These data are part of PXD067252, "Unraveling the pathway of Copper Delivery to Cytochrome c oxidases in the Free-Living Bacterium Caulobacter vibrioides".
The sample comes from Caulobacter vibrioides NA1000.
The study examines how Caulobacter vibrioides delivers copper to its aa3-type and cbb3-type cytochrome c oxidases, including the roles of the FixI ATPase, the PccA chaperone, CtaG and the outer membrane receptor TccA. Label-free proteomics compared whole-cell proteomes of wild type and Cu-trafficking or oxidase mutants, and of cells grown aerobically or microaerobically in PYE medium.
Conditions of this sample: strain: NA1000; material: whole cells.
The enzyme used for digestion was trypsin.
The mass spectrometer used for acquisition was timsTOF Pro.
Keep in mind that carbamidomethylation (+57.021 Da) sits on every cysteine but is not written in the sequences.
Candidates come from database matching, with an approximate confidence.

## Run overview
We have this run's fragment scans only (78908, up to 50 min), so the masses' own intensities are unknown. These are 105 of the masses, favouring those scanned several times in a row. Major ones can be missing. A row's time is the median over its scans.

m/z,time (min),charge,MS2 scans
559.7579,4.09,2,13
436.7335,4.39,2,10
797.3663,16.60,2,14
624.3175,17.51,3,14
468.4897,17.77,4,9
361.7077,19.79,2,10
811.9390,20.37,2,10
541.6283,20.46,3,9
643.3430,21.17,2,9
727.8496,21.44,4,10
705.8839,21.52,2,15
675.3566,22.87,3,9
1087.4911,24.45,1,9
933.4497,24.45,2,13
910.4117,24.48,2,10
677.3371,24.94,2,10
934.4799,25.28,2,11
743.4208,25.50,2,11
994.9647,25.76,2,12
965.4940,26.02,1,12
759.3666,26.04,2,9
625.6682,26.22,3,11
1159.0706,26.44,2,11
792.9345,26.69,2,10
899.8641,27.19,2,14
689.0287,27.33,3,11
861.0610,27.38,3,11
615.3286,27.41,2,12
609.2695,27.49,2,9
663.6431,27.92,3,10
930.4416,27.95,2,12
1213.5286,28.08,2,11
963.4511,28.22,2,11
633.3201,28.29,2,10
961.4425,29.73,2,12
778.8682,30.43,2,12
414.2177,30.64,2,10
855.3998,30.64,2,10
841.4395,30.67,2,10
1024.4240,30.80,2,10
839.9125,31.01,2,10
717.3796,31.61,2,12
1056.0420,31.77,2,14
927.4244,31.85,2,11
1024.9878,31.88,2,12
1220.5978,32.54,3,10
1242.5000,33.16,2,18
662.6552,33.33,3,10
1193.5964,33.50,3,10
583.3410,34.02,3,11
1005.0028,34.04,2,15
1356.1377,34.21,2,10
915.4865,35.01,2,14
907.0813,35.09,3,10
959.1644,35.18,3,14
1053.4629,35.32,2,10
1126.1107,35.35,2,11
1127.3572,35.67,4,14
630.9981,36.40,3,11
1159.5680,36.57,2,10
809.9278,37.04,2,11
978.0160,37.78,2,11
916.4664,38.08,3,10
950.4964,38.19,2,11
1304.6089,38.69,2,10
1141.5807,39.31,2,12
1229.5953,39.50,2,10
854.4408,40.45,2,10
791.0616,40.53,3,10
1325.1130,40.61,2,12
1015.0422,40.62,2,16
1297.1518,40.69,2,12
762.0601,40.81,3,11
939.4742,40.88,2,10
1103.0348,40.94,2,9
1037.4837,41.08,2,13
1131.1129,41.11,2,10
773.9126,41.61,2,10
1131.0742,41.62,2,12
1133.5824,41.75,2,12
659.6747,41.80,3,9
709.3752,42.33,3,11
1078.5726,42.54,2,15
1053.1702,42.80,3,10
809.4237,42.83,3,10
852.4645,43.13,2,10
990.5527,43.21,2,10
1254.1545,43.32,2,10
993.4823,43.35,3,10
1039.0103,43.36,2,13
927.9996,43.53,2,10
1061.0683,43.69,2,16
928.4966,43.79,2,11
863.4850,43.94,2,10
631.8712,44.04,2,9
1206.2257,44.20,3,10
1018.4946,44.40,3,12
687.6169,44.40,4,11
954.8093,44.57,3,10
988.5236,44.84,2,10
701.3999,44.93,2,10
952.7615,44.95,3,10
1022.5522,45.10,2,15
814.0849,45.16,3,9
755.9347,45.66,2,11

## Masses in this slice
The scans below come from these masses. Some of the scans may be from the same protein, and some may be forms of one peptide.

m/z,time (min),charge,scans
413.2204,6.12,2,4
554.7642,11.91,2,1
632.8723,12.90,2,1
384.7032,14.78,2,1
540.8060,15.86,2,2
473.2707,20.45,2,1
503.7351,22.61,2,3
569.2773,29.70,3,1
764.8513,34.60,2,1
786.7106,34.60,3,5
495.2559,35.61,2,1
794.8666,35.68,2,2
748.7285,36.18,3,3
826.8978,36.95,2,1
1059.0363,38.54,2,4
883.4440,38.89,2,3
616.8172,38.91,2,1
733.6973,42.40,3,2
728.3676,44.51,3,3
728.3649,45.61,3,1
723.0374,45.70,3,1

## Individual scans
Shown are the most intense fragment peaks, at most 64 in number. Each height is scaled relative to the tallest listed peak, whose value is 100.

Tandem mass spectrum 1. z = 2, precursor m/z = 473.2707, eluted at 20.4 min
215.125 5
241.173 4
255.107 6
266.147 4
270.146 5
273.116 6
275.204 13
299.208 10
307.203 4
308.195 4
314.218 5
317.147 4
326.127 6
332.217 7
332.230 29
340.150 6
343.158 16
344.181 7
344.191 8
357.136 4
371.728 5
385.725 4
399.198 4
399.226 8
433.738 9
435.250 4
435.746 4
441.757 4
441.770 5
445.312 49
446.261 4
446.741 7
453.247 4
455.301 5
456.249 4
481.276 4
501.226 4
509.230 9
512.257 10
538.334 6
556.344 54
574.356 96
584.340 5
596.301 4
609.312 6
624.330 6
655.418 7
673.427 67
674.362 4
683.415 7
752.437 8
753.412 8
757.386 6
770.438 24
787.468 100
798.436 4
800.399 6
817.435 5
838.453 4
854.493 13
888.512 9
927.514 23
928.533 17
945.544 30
Sequence: GTNVELGKK
Estimated confidence: 99%
Assignments:
ion	m/z
b3-H2O	255.107
b3	273.116
y2	275.204
LGK internal	299.208
y3-H2O	314.218
y3	332.230
NVE internal	343.158
y7-NH3++	385.725
VELG internal	399.226
y4	445.312
b5	501.226
y5-H2O	556.344
y5	574.356
b6-H2O	596.301
y6-H2O	655.418
y6	673.427
y7-NH3	770.438
y7	787.468
y8	888.512

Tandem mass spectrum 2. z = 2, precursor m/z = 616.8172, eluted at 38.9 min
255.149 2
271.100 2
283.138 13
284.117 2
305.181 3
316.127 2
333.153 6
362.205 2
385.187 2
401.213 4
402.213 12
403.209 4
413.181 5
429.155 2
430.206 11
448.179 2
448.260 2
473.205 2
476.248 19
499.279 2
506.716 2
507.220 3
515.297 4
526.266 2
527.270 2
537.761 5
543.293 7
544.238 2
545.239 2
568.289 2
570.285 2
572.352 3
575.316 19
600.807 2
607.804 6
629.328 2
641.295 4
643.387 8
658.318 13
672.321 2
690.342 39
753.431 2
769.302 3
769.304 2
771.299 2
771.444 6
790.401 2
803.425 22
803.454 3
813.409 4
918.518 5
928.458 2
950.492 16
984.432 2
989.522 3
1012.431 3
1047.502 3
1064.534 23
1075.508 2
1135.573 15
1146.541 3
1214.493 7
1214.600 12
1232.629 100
Sequence: PANFLDVGGGASK
Estimated confidence: 99%
Assignments:
ion	m/z
a3	255.149
b3	283.138
y3	305.181
ANF internal	333.153
y4	362.205
y5-H2O	401.213
y9++	402.213
b4-NH3	413.181
b4	430.206
y6	476.248
a5	515.297
b5-NH3	526.266
b5	543.293
y12++	568.289
y7	575.316
p-H2O++	607.804
b6-NH3	641.295
b6	658.318
y8-H2O	672.321
y8	690.342
y9	803.425
b10	928.458
y10	950.492
y11-NH3	1047.502
y11	1064.534
y12	1135.573
p	1232.629

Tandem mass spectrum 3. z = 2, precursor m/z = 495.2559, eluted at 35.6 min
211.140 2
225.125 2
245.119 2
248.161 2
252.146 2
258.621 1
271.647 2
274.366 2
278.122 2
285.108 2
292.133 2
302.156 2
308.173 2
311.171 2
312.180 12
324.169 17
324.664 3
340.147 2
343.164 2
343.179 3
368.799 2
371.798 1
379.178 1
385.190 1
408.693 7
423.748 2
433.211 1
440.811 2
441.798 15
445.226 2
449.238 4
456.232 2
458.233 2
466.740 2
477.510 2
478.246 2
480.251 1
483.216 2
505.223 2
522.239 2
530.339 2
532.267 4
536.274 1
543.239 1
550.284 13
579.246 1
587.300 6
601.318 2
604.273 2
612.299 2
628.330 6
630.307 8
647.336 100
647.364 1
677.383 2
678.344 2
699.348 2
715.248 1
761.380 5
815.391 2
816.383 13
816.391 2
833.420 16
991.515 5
Sequence: GVWPTHHR
Estimated confidence: 99%
Assignments:
ion	m/z
y2	312.180
y5++	324.169
b3	343.179
WPT internal	385.190
y6-NH3++	408.693
y3	449.238
y7-NH3++	458.233
y7++	466.740
y4-H2O	532.267
y4	550.284
y5-NH3	630.307
y5	647.336
b6	678.344
b7	815.391
y6-NH3	816.391
y6	833.420

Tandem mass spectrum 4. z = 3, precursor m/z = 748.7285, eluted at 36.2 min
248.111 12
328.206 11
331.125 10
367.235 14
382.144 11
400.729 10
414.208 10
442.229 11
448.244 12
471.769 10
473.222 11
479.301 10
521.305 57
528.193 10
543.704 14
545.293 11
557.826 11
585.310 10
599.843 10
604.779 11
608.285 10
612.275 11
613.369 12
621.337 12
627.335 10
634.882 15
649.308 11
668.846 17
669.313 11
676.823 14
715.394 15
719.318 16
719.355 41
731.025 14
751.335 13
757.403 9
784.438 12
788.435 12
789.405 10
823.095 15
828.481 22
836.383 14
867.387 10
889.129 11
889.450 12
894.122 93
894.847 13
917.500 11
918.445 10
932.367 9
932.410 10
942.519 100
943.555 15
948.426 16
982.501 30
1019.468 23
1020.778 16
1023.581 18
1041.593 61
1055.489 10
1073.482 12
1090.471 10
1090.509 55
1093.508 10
Sequence: KIISESGLNVIAANDLSDGAEK
Estimated confidence: 90%
Assignments:
ion	m/z
SDGA internal	331.125
b9++	471.769
b10++	521.305
b12++	613.369
b7	715.394
y7	719.355
b8	828.481
b9	942.519
y9	948.426
y10	1019.468
b10-H2O	1023.581
b10	1041.593
y11-NH3	1073.482
y11	1090.509

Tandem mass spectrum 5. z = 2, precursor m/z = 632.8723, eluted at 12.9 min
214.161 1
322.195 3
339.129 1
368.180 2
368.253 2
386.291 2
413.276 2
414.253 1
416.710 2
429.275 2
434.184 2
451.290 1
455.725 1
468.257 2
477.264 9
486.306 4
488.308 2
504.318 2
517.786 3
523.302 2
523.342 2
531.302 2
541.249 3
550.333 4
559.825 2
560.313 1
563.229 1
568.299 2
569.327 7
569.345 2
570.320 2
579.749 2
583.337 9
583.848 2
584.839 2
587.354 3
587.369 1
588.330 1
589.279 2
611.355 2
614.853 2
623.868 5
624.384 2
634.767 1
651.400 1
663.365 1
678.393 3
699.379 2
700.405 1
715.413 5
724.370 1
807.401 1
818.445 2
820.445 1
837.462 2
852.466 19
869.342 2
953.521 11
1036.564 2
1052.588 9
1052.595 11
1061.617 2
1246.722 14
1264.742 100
Sequence: VLVTHQTGPKGK
Estimated confidence: 99%
Assignments:
ion	m/z
b4	413.276
y4	429.275
y9-H2O++	468.257
y9++	477.264
y5	486.306
y10-H2O++	517.786
b10++	531.302
b5	550.333
b11++	559.825
y6-H2O	569.345
y6-NH3	570.320
y11++	583.337
y6	587.354
p-H2O++	623.868
b6	678.393
y7	715.413
b8-H2O	818.445
y8	852.466
y9	953.521
y10	1052.588
b10	1061.617
p	1264.742

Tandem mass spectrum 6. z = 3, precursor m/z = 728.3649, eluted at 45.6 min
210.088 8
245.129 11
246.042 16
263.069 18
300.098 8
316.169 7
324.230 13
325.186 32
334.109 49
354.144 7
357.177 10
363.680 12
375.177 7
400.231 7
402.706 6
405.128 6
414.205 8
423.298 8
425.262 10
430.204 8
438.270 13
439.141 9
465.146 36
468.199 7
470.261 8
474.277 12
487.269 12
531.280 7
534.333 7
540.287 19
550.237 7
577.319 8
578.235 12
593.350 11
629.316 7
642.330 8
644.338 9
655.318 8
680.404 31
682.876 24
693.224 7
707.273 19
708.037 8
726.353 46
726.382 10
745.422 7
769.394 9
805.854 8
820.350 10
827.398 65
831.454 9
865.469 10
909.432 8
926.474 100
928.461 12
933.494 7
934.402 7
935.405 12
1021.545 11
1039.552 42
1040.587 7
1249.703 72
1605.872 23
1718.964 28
Sequence: DM(ox)AMLEINPLIVTADDHLR
Estimated confidence: 98%
Assignments:
ion	m/z
b2	263.069
AML internal	316.169
PLI internal	324.230
INP internal	325.186
b3	334.109
EIN internal	357.177
y6++	363.680
y7++	414.205
PLIV internal	423.298
y3	425.262
INPL internal	438.270
b4	465.146
LEIN internal	470.261
y4	540.287
a5	550.237
b5	578.235
y5	655.318
b6	707.273
y6	726.353
b7	820.350
y7	827.398
y8-NH3	909.432
y8	926.474
b8	934.402
y9-H2O	1021.545
y9	1039.552
y11	1249.703
y14	1605.872
y15	1718.964

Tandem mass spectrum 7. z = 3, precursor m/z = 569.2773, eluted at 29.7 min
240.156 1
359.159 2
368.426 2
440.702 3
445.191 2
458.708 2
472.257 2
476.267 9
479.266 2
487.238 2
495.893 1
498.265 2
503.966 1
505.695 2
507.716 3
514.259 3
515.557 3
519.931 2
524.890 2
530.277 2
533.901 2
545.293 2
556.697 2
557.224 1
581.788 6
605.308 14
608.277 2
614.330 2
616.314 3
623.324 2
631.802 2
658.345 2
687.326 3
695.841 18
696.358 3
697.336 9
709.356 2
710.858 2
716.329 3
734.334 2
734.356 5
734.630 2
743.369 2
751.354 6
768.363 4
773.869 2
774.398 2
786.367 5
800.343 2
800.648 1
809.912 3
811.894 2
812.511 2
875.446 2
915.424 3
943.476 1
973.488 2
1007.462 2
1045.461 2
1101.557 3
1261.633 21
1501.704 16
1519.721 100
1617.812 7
Sequence: SVEEVRSNAEEMLGR
Estimated confidence: 99%
Assignments:
ion	m/z
b4	445.191
y4	476.267
y10++	581.788
y5	605.308
y12-NH3++	687.326
y12++	695.841
y6	734.356
y13-H2O++	751.354
y11	1261.633
y13-H2O	1501.704
y13	1519.721

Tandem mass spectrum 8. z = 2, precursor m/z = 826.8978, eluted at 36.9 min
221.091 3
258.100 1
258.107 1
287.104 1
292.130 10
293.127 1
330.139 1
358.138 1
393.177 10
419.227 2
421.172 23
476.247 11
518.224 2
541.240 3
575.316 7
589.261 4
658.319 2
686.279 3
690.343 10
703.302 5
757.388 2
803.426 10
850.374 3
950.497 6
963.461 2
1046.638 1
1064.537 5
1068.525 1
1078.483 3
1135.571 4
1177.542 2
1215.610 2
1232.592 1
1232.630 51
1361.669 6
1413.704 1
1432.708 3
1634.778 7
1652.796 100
Compared with scan 2, this peptide measures about 420.16 Da heavier. Shared peaks include scan 2's y6, y7, y8, y9, y10, y11 and y12. Moved by the same mass: scan 2's b3 to 703.302 (b7 here), b4 to 850.374 (b8 here), b5 to 963.461 (b9 here), b6 to 1078.483 (b10 here).
Sequence: YGAEPANFLDVGGGASK
Estimated confidence: 99%
Assignments:
ion	m/z
b2	221.091
GAE internal	258.107
b3	292.130
a4	393.177
y5	419.227
b4	421.172
y6	476.247
b5	518.224
y7	575.316
b6	589.261
PANFLD internal	658.319
b7-NH3	686.279
y8	690.343
b7	703.302
y9	803.426
b8	850.374
y10	950.497
b9	963.461
y11	1064.537
b10	1078.483
y12	1135.571
b11	1177.542
y13-NH3	1215.610
y13	1232.630
y14	1361.669
y15	1432.708
p	1652.796

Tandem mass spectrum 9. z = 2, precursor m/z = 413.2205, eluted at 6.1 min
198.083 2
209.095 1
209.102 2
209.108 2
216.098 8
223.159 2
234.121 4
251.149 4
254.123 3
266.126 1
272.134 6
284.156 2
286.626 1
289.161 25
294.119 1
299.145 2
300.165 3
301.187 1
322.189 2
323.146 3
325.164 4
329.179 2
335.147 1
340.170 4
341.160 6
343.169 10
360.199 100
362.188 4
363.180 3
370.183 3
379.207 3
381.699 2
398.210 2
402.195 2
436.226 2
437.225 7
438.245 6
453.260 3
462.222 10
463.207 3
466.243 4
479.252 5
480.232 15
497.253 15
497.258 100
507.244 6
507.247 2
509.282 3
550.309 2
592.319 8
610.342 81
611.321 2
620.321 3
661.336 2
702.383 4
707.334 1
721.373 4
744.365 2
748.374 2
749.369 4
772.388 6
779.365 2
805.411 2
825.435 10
Sequence: SQIHAGGR
Estimated confidence: 99%
Assignments:
ion	m/z
HA internal	209.102
b2	216.098
IH internal	251.149
HAG internal	266.126
y3-NH3	272.134
y3	289.161
a3	301.187
IHA internal	322.189
HAGG internal	323.146
b3	329.179
y4-NH3	343.169
y4	360.199
QIH internal	379.207
a4	438.245
b4	466.243
y5-NH3	480.232
y5	497.258
y6	610.342
y7-NH3	721.373
p	825.435

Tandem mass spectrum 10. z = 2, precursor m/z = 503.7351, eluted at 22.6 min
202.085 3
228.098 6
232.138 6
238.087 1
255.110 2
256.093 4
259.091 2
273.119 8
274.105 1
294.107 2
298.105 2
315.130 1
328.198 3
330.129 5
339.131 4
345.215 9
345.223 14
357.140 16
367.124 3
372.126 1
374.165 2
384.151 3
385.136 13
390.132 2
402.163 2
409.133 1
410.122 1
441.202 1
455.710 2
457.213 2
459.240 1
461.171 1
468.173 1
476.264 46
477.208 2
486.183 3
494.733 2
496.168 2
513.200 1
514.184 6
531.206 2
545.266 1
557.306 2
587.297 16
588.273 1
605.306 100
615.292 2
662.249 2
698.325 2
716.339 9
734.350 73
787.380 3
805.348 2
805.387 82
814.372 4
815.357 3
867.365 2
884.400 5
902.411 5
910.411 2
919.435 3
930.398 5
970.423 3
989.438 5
Relative to scan 7, this peptide measures about 699.35 Da lighter. The peaks in common include that scan's y4, y5 and y6.
Sequence: SNAEEMLGR
Estimated confidence: 99%
Assignments:
ion	m/z
b2	202.085
y2	232.138
b3-H2O	255.110
b3-NH3	256.093
EE internal	259.091
b3	273.119
NAE internal	315.130
y3-NH3	328.198
AEE internal	330.129
y3	345.223
a4	374.165
b4-H2O	384.151
b4-NH3	385.136
EEM internal	390.132
b4	402.163
y4-NH3	459.240
AEEM internal	461.171
y4	476.264
p-H2O++	494.733
b5-H2O	513.200
b5-NH3	514.184
b5	531.206
y5-H2O	587.297
y5-NH3	588.273
y5	605.306
b6	662.249
y6-H2O	716.339
y6	734.350
y7-H2O	787.380
y7	805.387
y8-NH3	902.411
y8	919.435

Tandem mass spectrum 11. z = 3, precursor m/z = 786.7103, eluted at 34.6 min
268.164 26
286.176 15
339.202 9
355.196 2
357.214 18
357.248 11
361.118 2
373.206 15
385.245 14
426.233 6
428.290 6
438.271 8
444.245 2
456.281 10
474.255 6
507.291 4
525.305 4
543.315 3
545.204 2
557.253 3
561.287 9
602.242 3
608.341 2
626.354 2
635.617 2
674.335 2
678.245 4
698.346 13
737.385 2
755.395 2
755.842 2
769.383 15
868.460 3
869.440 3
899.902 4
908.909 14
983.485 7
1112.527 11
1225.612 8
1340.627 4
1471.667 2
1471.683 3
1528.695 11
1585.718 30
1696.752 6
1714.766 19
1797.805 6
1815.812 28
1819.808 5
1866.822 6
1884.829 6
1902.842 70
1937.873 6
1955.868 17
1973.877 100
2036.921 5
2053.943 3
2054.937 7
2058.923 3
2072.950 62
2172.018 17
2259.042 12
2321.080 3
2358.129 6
Sequence: VSVVASTEGGMDIEDVAHSTPEK
Estimated confidence: 99%
Assignments:
ion	m/z
b3-H2O	268.164
b3	286.176
y3-H2O	355.196
SVVA internal	357.214
a4	357.248
GGMD internal	361.118
y3	373.206
b4	385.245
a5	428.290
b5-H2O	438.271
b5	456.281
y4	474.255
b6-H2O	525.305
b6	543.315
y5	561.287
b7-H2O	626.354
y6	698.346
b8-H2O	755.395
y14-H2O++	755.842
y7	769.383
y8	868.460
b10-H2O	869.440
y17-NH3++	899.902
y9	983.485
y10	1112.527
y11	1225.612
y12	1340.627
y13	1471.667
y14	1528.695
y15	1585.718
y16-H2O	1696.752
y16	1714.766
y17	1815.812
y18	1902.842
y19-H2O	1955.868
y19	1973.877
y20-H2O	2054.937
y20	2072.950
y21	2172.018
y22	2259.042

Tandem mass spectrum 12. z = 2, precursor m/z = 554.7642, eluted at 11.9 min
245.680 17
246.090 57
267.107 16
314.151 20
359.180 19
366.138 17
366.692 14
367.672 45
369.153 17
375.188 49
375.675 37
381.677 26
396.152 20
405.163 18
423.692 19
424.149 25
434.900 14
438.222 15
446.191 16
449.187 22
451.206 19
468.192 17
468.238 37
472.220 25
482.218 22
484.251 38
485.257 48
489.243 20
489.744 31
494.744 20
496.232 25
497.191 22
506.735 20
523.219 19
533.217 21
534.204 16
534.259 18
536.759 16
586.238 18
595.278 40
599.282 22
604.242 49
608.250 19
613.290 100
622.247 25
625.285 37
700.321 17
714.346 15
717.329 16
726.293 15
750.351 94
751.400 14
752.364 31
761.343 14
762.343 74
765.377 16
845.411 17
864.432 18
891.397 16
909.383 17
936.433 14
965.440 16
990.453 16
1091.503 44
Sequence: MNIHEHQ(deam)AK
Estimated confidence: 85%
Assignments:
ion	m/z
b2	246.090
b3	359.180
y6++	375.675
b6++	381.677
EHQ(deam) internal	396.152
b7++	446.191
a4	468.238
y4	484.251
y8++	489.243
b4	496.232
y5-H2O	595.278
b5-NH3	608.250
y5	613.290
b5	625.285
y6	750.351
b6	762.343
y7-H2O	845.411

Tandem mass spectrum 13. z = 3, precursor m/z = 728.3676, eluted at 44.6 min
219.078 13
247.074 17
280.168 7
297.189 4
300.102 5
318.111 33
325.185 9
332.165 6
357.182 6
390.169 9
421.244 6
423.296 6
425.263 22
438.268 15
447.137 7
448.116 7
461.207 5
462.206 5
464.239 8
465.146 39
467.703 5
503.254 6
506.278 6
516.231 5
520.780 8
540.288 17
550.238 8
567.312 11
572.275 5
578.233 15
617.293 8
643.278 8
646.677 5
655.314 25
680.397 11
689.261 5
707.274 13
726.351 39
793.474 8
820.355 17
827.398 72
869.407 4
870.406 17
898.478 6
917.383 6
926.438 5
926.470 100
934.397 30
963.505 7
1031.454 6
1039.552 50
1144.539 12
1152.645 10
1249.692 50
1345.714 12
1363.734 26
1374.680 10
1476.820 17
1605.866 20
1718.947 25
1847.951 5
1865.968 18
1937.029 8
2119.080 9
The same precursor as scan 6. A modification may sit on another residue here, which would move the fragments between the two sites. Shared peaks include that scan's y5, y6, y7, y8, y9, y11, y14 and y15.
Sequence: DMAM(ox)LEINPLIVTADDHLR
Estimated confidence: 99%
Assignments:
ion	m/z
a2	219.078
b2	247.074
b3-H2O	300.102
b3	318.111
INP internal	325.185
AM(ox)L internal	332.165
M(ox)LE internal	390.169
PLIV internal	423.296
y3	425.263
INPL internal	438.268
b4-H2O	447.137
AM(ox)LE internal	461.207
b4	465.146
M(ox)LEI internal	503.254
y4	540.288
a5	550.238
b5	578.233
b6-CH4SO	643.278
y5	655.314
b6-H2O	689.261
b6	707.274
y6	726.351
b7	820.355
y7	827.398
b8-CH4SO	870.406
b8-NH3	917.383
y8	926.470
b8	934.397
b9	1031.454
y9	1039.552
b10	1144.539
y10	1152.645
y11	1249.692
y12-H2O	1345.714
y12	1363.734
y13	1476.820
y14	1605.866
y15	1718.947
y16-H2O	1847.951
y16	1865.968
y17	1937.029

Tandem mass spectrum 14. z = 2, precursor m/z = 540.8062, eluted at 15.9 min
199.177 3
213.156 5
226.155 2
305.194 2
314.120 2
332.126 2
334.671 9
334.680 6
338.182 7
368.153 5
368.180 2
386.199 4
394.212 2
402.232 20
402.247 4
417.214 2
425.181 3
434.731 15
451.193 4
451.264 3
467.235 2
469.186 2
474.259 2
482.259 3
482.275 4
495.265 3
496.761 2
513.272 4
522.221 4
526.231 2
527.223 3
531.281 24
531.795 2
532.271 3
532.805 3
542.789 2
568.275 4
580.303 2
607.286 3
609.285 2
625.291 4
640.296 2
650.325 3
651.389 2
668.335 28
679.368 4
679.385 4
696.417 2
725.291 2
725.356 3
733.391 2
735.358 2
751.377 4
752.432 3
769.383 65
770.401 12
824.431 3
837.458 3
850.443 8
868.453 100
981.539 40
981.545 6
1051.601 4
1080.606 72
Compared with scan 5, this peptide measures about 184.13 Da lighter. Moved by the same mass: that scan's y7 to 531.281 (y5 here), y8 to 668.335 (y6 here), y9 to 769.383 (y7 here), y10 to 868.453 (y8 here).
Sequence: VLVTHQ(deam)TGPK
Estimated confidence: 99%
Assignments:
ion	m/z
b2	213.156
y2-H2O	226.155
y6++	334.671
VTH internal	338.182
y4	402.232
HQ(deam)TG internal	425.181
y8++	434.731
LVTH internal	451.264
y9-H2O++	482.259
y5-H2O	513.272
y5	531.281
p-H2O++	531.795
y6-H2O	650.325
y6	668.335
b6	679.385
y7-H2O	751.377
y7	769.383
b8	837.458
y8-H2O	850.443
y8	868.453
y9	981.539
p	1080.606

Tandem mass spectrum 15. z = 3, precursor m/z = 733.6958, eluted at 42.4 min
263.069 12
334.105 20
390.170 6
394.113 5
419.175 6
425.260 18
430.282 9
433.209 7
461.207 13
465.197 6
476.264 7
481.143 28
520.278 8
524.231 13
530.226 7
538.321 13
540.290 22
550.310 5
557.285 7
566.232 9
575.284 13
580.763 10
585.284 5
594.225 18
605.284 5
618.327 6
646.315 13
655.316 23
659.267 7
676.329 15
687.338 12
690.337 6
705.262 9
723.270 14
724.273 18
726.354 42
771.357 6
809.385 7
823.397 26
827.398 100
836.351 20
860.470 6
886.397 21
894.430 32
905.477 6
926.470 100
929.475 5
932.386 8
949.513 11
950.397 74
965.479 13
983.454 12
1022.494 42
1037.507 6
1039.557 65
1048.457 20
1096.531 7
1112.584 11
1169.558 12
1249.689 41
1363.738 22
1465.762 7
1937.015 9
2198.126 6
Against scan 13, the neutral mass is about 15.98 Da heavier. Shared peaks include scan 13's y5, y6, y7, y8, y9, y11, y12 and y17. Moved by the same mass: scan 13's b3 to 334.105, b4 to 481.143, b5 to 594.225, b6 to 723.270, b7 to 836.351.
Sequence: DM(ox)AM(ox)LEINPLIVTADDHLR
Estimated confidence: 99%
Assignments:
ion	m/z
b2	263.069
b3	334.105
M(ox)LE internal	390.170
y3	425.260
AM(ox)LE internal	461.207
b4	481.143
y9++	520.278
b5-CH4SO	530.226
y4	540.290
a5	566.232
b5	594.225
y5	655.316
b6-CH4SO	659.267
b6-H2O	705.262
b6	723.270
y6	726.354
y7-H2O	809.385
y7	827.398
b7	836.351
b8-CH4SO	886.397
y8	926.470
b8-H2O	932.386
b8	950.397
b9-CH4SO	983.454
y9	1039.557
b10-CH4SO	1096.531
y11	1249.689
y12	1363.738
y17	1937.015

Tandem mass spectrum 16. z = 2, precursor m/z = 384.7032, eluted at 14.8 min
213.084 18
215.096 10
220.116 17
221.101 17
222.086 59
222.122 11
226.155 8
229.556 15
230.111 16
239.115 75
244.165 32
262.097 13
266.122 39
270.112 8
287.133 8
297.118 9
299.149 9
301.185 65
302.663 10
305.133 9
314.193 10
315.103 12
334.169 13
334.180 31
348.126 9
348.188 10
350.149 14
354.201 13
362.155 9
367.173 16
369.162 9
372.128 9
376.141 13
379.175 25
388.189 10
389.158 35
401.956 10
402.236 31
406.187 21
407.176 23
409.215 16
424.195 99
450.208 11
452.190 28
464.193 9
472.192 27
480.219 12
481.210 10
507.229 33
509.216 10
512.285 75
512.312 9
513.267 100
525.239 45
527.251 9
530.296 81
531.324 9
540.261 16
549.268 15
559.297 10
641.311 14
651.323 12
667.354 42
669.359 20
Compared with scan 14, this peptide measures about 312.21 Da lighter. Recurring here: scan 14's y4. Shifted by that mass: that scan's b6 to 367.173 (b3 here), b8 to 525.239 (b5 here).
Sequence: THQTGPK
Estimated confidence: 98%
Assignments:
ion	m/z
b2-H2O	221.101
y2-H2O	226.155
b2	239.115
y2	244.165
QTG internal	287.133
y3	301.185
y6++	334.180
b3-NH3	350.149
b3	367.173
y4	402.236
HQTG internal	424.195
b4-H2O	450.208
b5-H2O	507.229
y5-H2O	512.285
y5-NH3	513.267
b5	525.239
y5	530.296
y6	667.354

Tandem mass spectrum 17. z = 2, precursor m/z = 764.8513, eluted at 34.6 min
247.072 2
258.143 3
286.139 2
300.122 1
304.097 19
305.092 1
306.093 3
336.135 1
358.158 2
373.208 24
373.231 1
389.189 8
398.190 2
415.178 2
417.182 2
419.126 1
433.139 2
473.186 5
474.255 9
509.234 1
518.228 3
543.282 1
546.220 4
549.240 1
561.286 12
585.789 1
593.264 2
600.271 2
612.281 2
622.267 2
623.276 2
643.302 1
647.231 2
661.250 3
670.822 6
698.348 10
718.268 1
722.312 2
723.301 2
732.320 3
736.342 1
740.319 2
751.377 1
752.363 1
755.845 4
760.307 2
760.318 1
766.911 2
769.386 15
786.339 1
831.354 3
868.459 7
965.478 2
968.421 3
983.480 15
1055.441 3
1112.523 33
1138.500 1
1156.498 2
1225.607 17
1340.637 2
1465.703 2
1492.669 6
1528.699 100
Compared with scan 11, this peptide measures about 829.42 Da lighter. The peaks in common include that scan's y5, y6, y7, y8, y9, y10, y11 and y12.
Sequence: GMDIEDVAHSTPEK
Estimated confidence: 99%
Assignments:
ion	m/z
y2-H2O	258.143
DVA internal	286.139
b3	304.097
y3	373.208
a4	389.189
b4	417.182
DIED internal	473.186
y4	474.255
a5	518.228
y5-H2O	543.282
b5	546.220
y5	561.286
b6	661.250
y12++	670.822
y6	698.348
a7	732.320
y13++	736.342
y7-H2O	751.377
y7-NH3	752.363
p-H2O++	755.845
b7	760.318
y7	769.386
b8	831.354
y8	868.459
y9-H2O	965.478
b9	968.421
y9	983.480
b10	1055.441
y10	1112.523
b11	1156.498
y11	1225.607
y12	1340.637
p	1528.699

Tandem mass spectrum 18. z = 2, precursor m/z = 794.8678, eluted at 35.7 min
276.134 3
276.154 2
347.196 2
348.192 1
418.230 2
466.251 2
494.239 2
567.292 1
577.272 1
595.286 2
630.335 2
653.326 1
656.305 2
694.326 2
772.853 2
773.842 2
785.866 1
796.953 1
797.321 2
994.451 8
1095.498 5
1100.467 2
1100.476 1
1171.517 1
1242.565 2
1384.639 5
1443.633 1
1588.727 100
Sequence: GFAAFTPDEAAAAAEK, carrying a sodium ion in place of a proton (+21.982 Da) at an undetermined site
Estimated confidence: 90%
Assignments:
ion	m/z
b3	276.134
y2	276.154
y3	347.196
y4	418.230
b5	494.239
a6	567.292
b6-H2O	577.272
b6	595.286
p-H2O++	785.866
y10	994.451
y11	1095.498
b11	1100.467
b12	1171.517
b13	1242.565
y14	1384.639
p	1588.727

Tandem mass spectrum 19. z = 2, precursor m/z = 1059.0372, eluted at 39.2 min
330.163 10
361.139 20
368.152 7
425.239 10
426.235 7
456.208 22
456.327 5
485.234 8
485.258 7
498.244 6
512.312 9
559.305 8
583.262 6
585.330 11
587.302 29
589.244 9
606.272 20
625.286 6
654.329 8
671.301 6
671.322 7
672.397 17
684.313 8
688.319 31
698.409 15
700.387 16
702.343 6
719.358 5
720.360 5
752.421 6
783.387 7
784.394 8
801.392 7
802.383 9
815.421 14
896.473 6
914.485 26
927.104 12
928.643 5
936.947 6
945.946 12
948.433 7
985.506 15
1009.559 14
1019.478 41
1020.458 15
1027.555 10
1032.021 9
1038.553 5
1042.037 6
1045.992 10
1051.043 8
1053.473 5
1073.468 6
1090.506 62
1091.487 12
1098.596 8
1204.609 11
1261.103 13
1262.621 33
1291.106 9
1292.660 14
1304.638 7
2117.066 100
Compared with scan 4, the neutral mass is about 127.10 Da lighter. Shared peaks include that scan's y7, y9, y10 and y11. Moved by the same mass: that scan's b9 to 815.421 (b8 here), b10 to 914.485 (b9 here).
Sequence: IISESGLN(deam)VIAANDLSDGAEK
Estimated confidence: 99%
Assignments:
ion	m/z
y3-NH3	330.163
SESG internal	361.139
b4-H2O	425.239
a6	559.305
b6	587.302
y6-NH3	589.244
y6	606.272
a7	672.397
b7	700.387
y7-NH3	702.343
y7	719.358
b8	815.421
b9-H2O	896.473
b9	914.485
y19-H2O++	936.947
y19++	945.946
y9	948.433
b10-H2O	1009.559
y10	1019.478
b10	1027.555
y11-NH3	1073.468
y11	1090.506
b11	1098.596
p	2117.066

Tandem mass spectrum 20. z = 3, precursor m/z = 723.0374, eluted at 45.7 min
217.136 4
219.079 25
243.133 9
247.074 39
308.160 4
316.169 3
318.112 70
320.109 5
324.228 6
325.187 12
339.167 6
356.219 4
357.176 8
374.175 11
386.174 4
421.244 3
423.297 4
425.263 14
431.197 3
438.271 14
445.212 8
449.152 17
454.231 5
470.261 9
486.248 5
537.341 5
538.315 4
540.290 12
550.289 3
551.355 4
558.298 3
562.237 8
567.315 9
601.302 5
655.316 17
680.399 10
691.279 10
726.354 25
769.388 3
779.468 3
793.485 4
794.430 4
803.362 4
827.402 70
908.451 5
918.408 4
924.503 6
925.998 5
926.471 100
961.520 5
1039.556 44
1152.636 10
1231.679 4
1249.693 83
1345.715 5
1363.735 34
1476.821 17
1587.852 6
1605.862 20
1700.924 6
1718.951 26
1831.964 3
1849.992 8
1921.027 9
Against scan 6, this peptide measures about 15.98 Da lighter. Recurring here: scan 6's y5, y6, y7, y8, y9, y11, y14 and y15. Moved by the same mass: scan 6's b4 to 449.152, b6 to 691.279, b8 to 918.408.
Sequence: DMAMLEINPLIVTADDHLR
Estimated confidence: 99%
Assignments:
ion	m/z
a2	219.079
LE internal	243.133
b2	247.074
AML internal	316.169
b3	318.112
PLI internal	324.228
INP internal	325.187
EIN-H2O internal	339.167
LEI internal	356.219
EIN internal	357.176
MLE internal	374.175
PLIV internal	423.297
y3	425.263
INPL internal	438.271
AMLE internal	445.212
b4	449.152
EINP internal	454.231
LEIN internal	470.261
y4	540.290
b5	562.237
y5	655.316
b6	691.279
y6	726.354
y14-H2O++	794.430
y7	827.402
b8	918.408
y8	926.471
y9	1039.556
y10	1152.636
y11-H2O	1231.679
y11	1249.693
y12-H2O	1345.715
y12	1363.735
y13	1476.821
y14-H2O	1587.852
y14	1605.862
y15-H2O	1700.924
y15	1718.951
y16-H2O	1831.964
y16	1849.992
y17	1921.027

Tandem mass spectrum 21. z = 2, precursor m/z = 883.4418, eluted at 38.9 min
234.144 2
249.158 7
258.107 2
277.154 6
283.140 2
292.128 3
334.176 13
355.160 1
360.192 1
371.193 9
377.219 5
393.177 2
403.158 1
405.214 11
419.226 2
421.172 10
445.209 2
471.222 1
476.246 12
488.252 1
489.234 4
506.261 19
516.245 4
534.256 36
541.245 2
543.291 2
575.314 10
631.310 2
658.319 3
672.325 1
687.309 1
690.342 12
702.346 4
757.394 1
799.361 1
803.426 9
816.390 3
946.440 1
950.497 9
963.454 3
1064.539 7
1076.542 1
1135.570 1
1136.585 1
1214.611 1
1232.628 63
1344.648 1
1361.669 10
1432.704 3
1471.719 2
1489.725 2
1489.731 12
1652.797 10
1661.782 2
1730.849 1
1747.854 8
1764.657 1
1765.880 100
Relative to scan 8, the neutral mass is about 113.09 Da heavier. The peaks in common include scan 8's y8, y9, y10, y11, y12, y13, y14 and y15. Shifted by that mass: scan 8's b2 to 334.176 (b3 here), b3 to 405.214 (b4 here), b4 to 534.256 (b5 here), b5 to 631.310 (b6 here), b6 to 702.346 (b7 here).
Sequence: LYGAEPANFLDVGGGASK
Estimated confidence: 99%
Assignments:
ion	m/z
y2	234.144
a2	249.158
GAE internal	258.107
b2	277.154
PAN internal	283.140
YGA internal	292.128
b3	334.176
GAEP internal	355.160
a4	377.219
b4	405.214
y5	419.226
YGAE internal	421.172
y6	476.246
a5	506.261
b5-H2O	516.245
b5	534.256
PANFL internal	543.291
y7	575.314
b6	631.310
PANFLD internal	658.319
y8-H2O	672.325
y8	690.342
b7	702.346
b8-NH3	799.361
y9	803.426
b8	816.390
b9-NH3	946.440
y10	950.497
b9	963.454
y11	1064.539
b10	1076.542
y12	1135.570
y13-H2O	1214.611
y13	1232.628
y14-NH3	1344.648
y14	1361.669
y15	1432.704
y16-H2O	1471.719
y16	1489.725
y17	1652.797
p	1765.880

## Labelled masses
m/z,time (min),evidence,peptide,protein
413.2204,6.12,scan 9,SQIHAGGR,sucC
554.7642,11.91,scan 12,MNIHEHQ(deam)AK,sucC
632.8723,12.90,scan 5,VLVTHQTGPKGK,sucC
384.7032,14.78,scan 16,THQTGPK,sucC
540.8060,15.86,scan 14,VLVTHQ(deam)TGPK,sucC
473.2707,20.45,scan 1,GTNVELGKK,sucC
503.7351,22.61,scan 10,SNAEEMLGR,sucC
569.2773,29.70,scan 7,SVEEVRSNAEEMLGR,sucC
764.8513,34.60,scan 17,GMDIEDVAHSTPEK,sucC
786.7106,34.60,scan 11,VSVVASTEGGMDIEDVAHSTPEK,sucC
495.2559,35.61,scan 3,GVWPTHHR,sucC
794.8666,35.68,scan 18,"GFAAFTPDEAAAAAEK and a sodium ion in place of a proton (+21.982 Da), position not fixed by the fragments",sucC
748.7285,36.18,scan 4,KIISESGLNVIAANDLSDGAEK,sucC
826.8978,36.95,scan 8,YGAEPANFLDVGGGASK,sucC
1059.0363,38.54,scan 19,IISESGLN(deam)VIAANDLSDGAEK,sucC
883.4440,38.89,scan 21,LYGAEPANFLDVGGGASK,sucC
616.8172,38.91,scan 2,PANFLDVGGGASK,sucC
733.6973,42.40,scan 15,DM(ox)AM(ox)LEINPLIVTADDHLR,sucC
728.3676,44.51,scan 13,DMAM(ox)LEINPLIVTADDHLR,sucC
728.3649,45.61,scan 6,DM(ox)AMLEINPLIVTADDHLR,sucC
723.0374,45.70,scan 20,DMAMLEINPLIVTADDHLR,sucC

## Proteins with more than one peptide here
- Scans 1, 2, 3, 4, 5, 6, 7, 8, 9, 10, 11, 12, 13, 14, 15, 16, 17, 18, 19, 20 and 21: 18 peptides of Succinate--CoA ligase [ADP-forming] subunit beta (sucC, B8GYZ1). These scans cover residues 1-9, 22-37, 47-54, 75-101, 131-153, 164-171, 202-220, 288-305 and 361-390 of its 399 residues.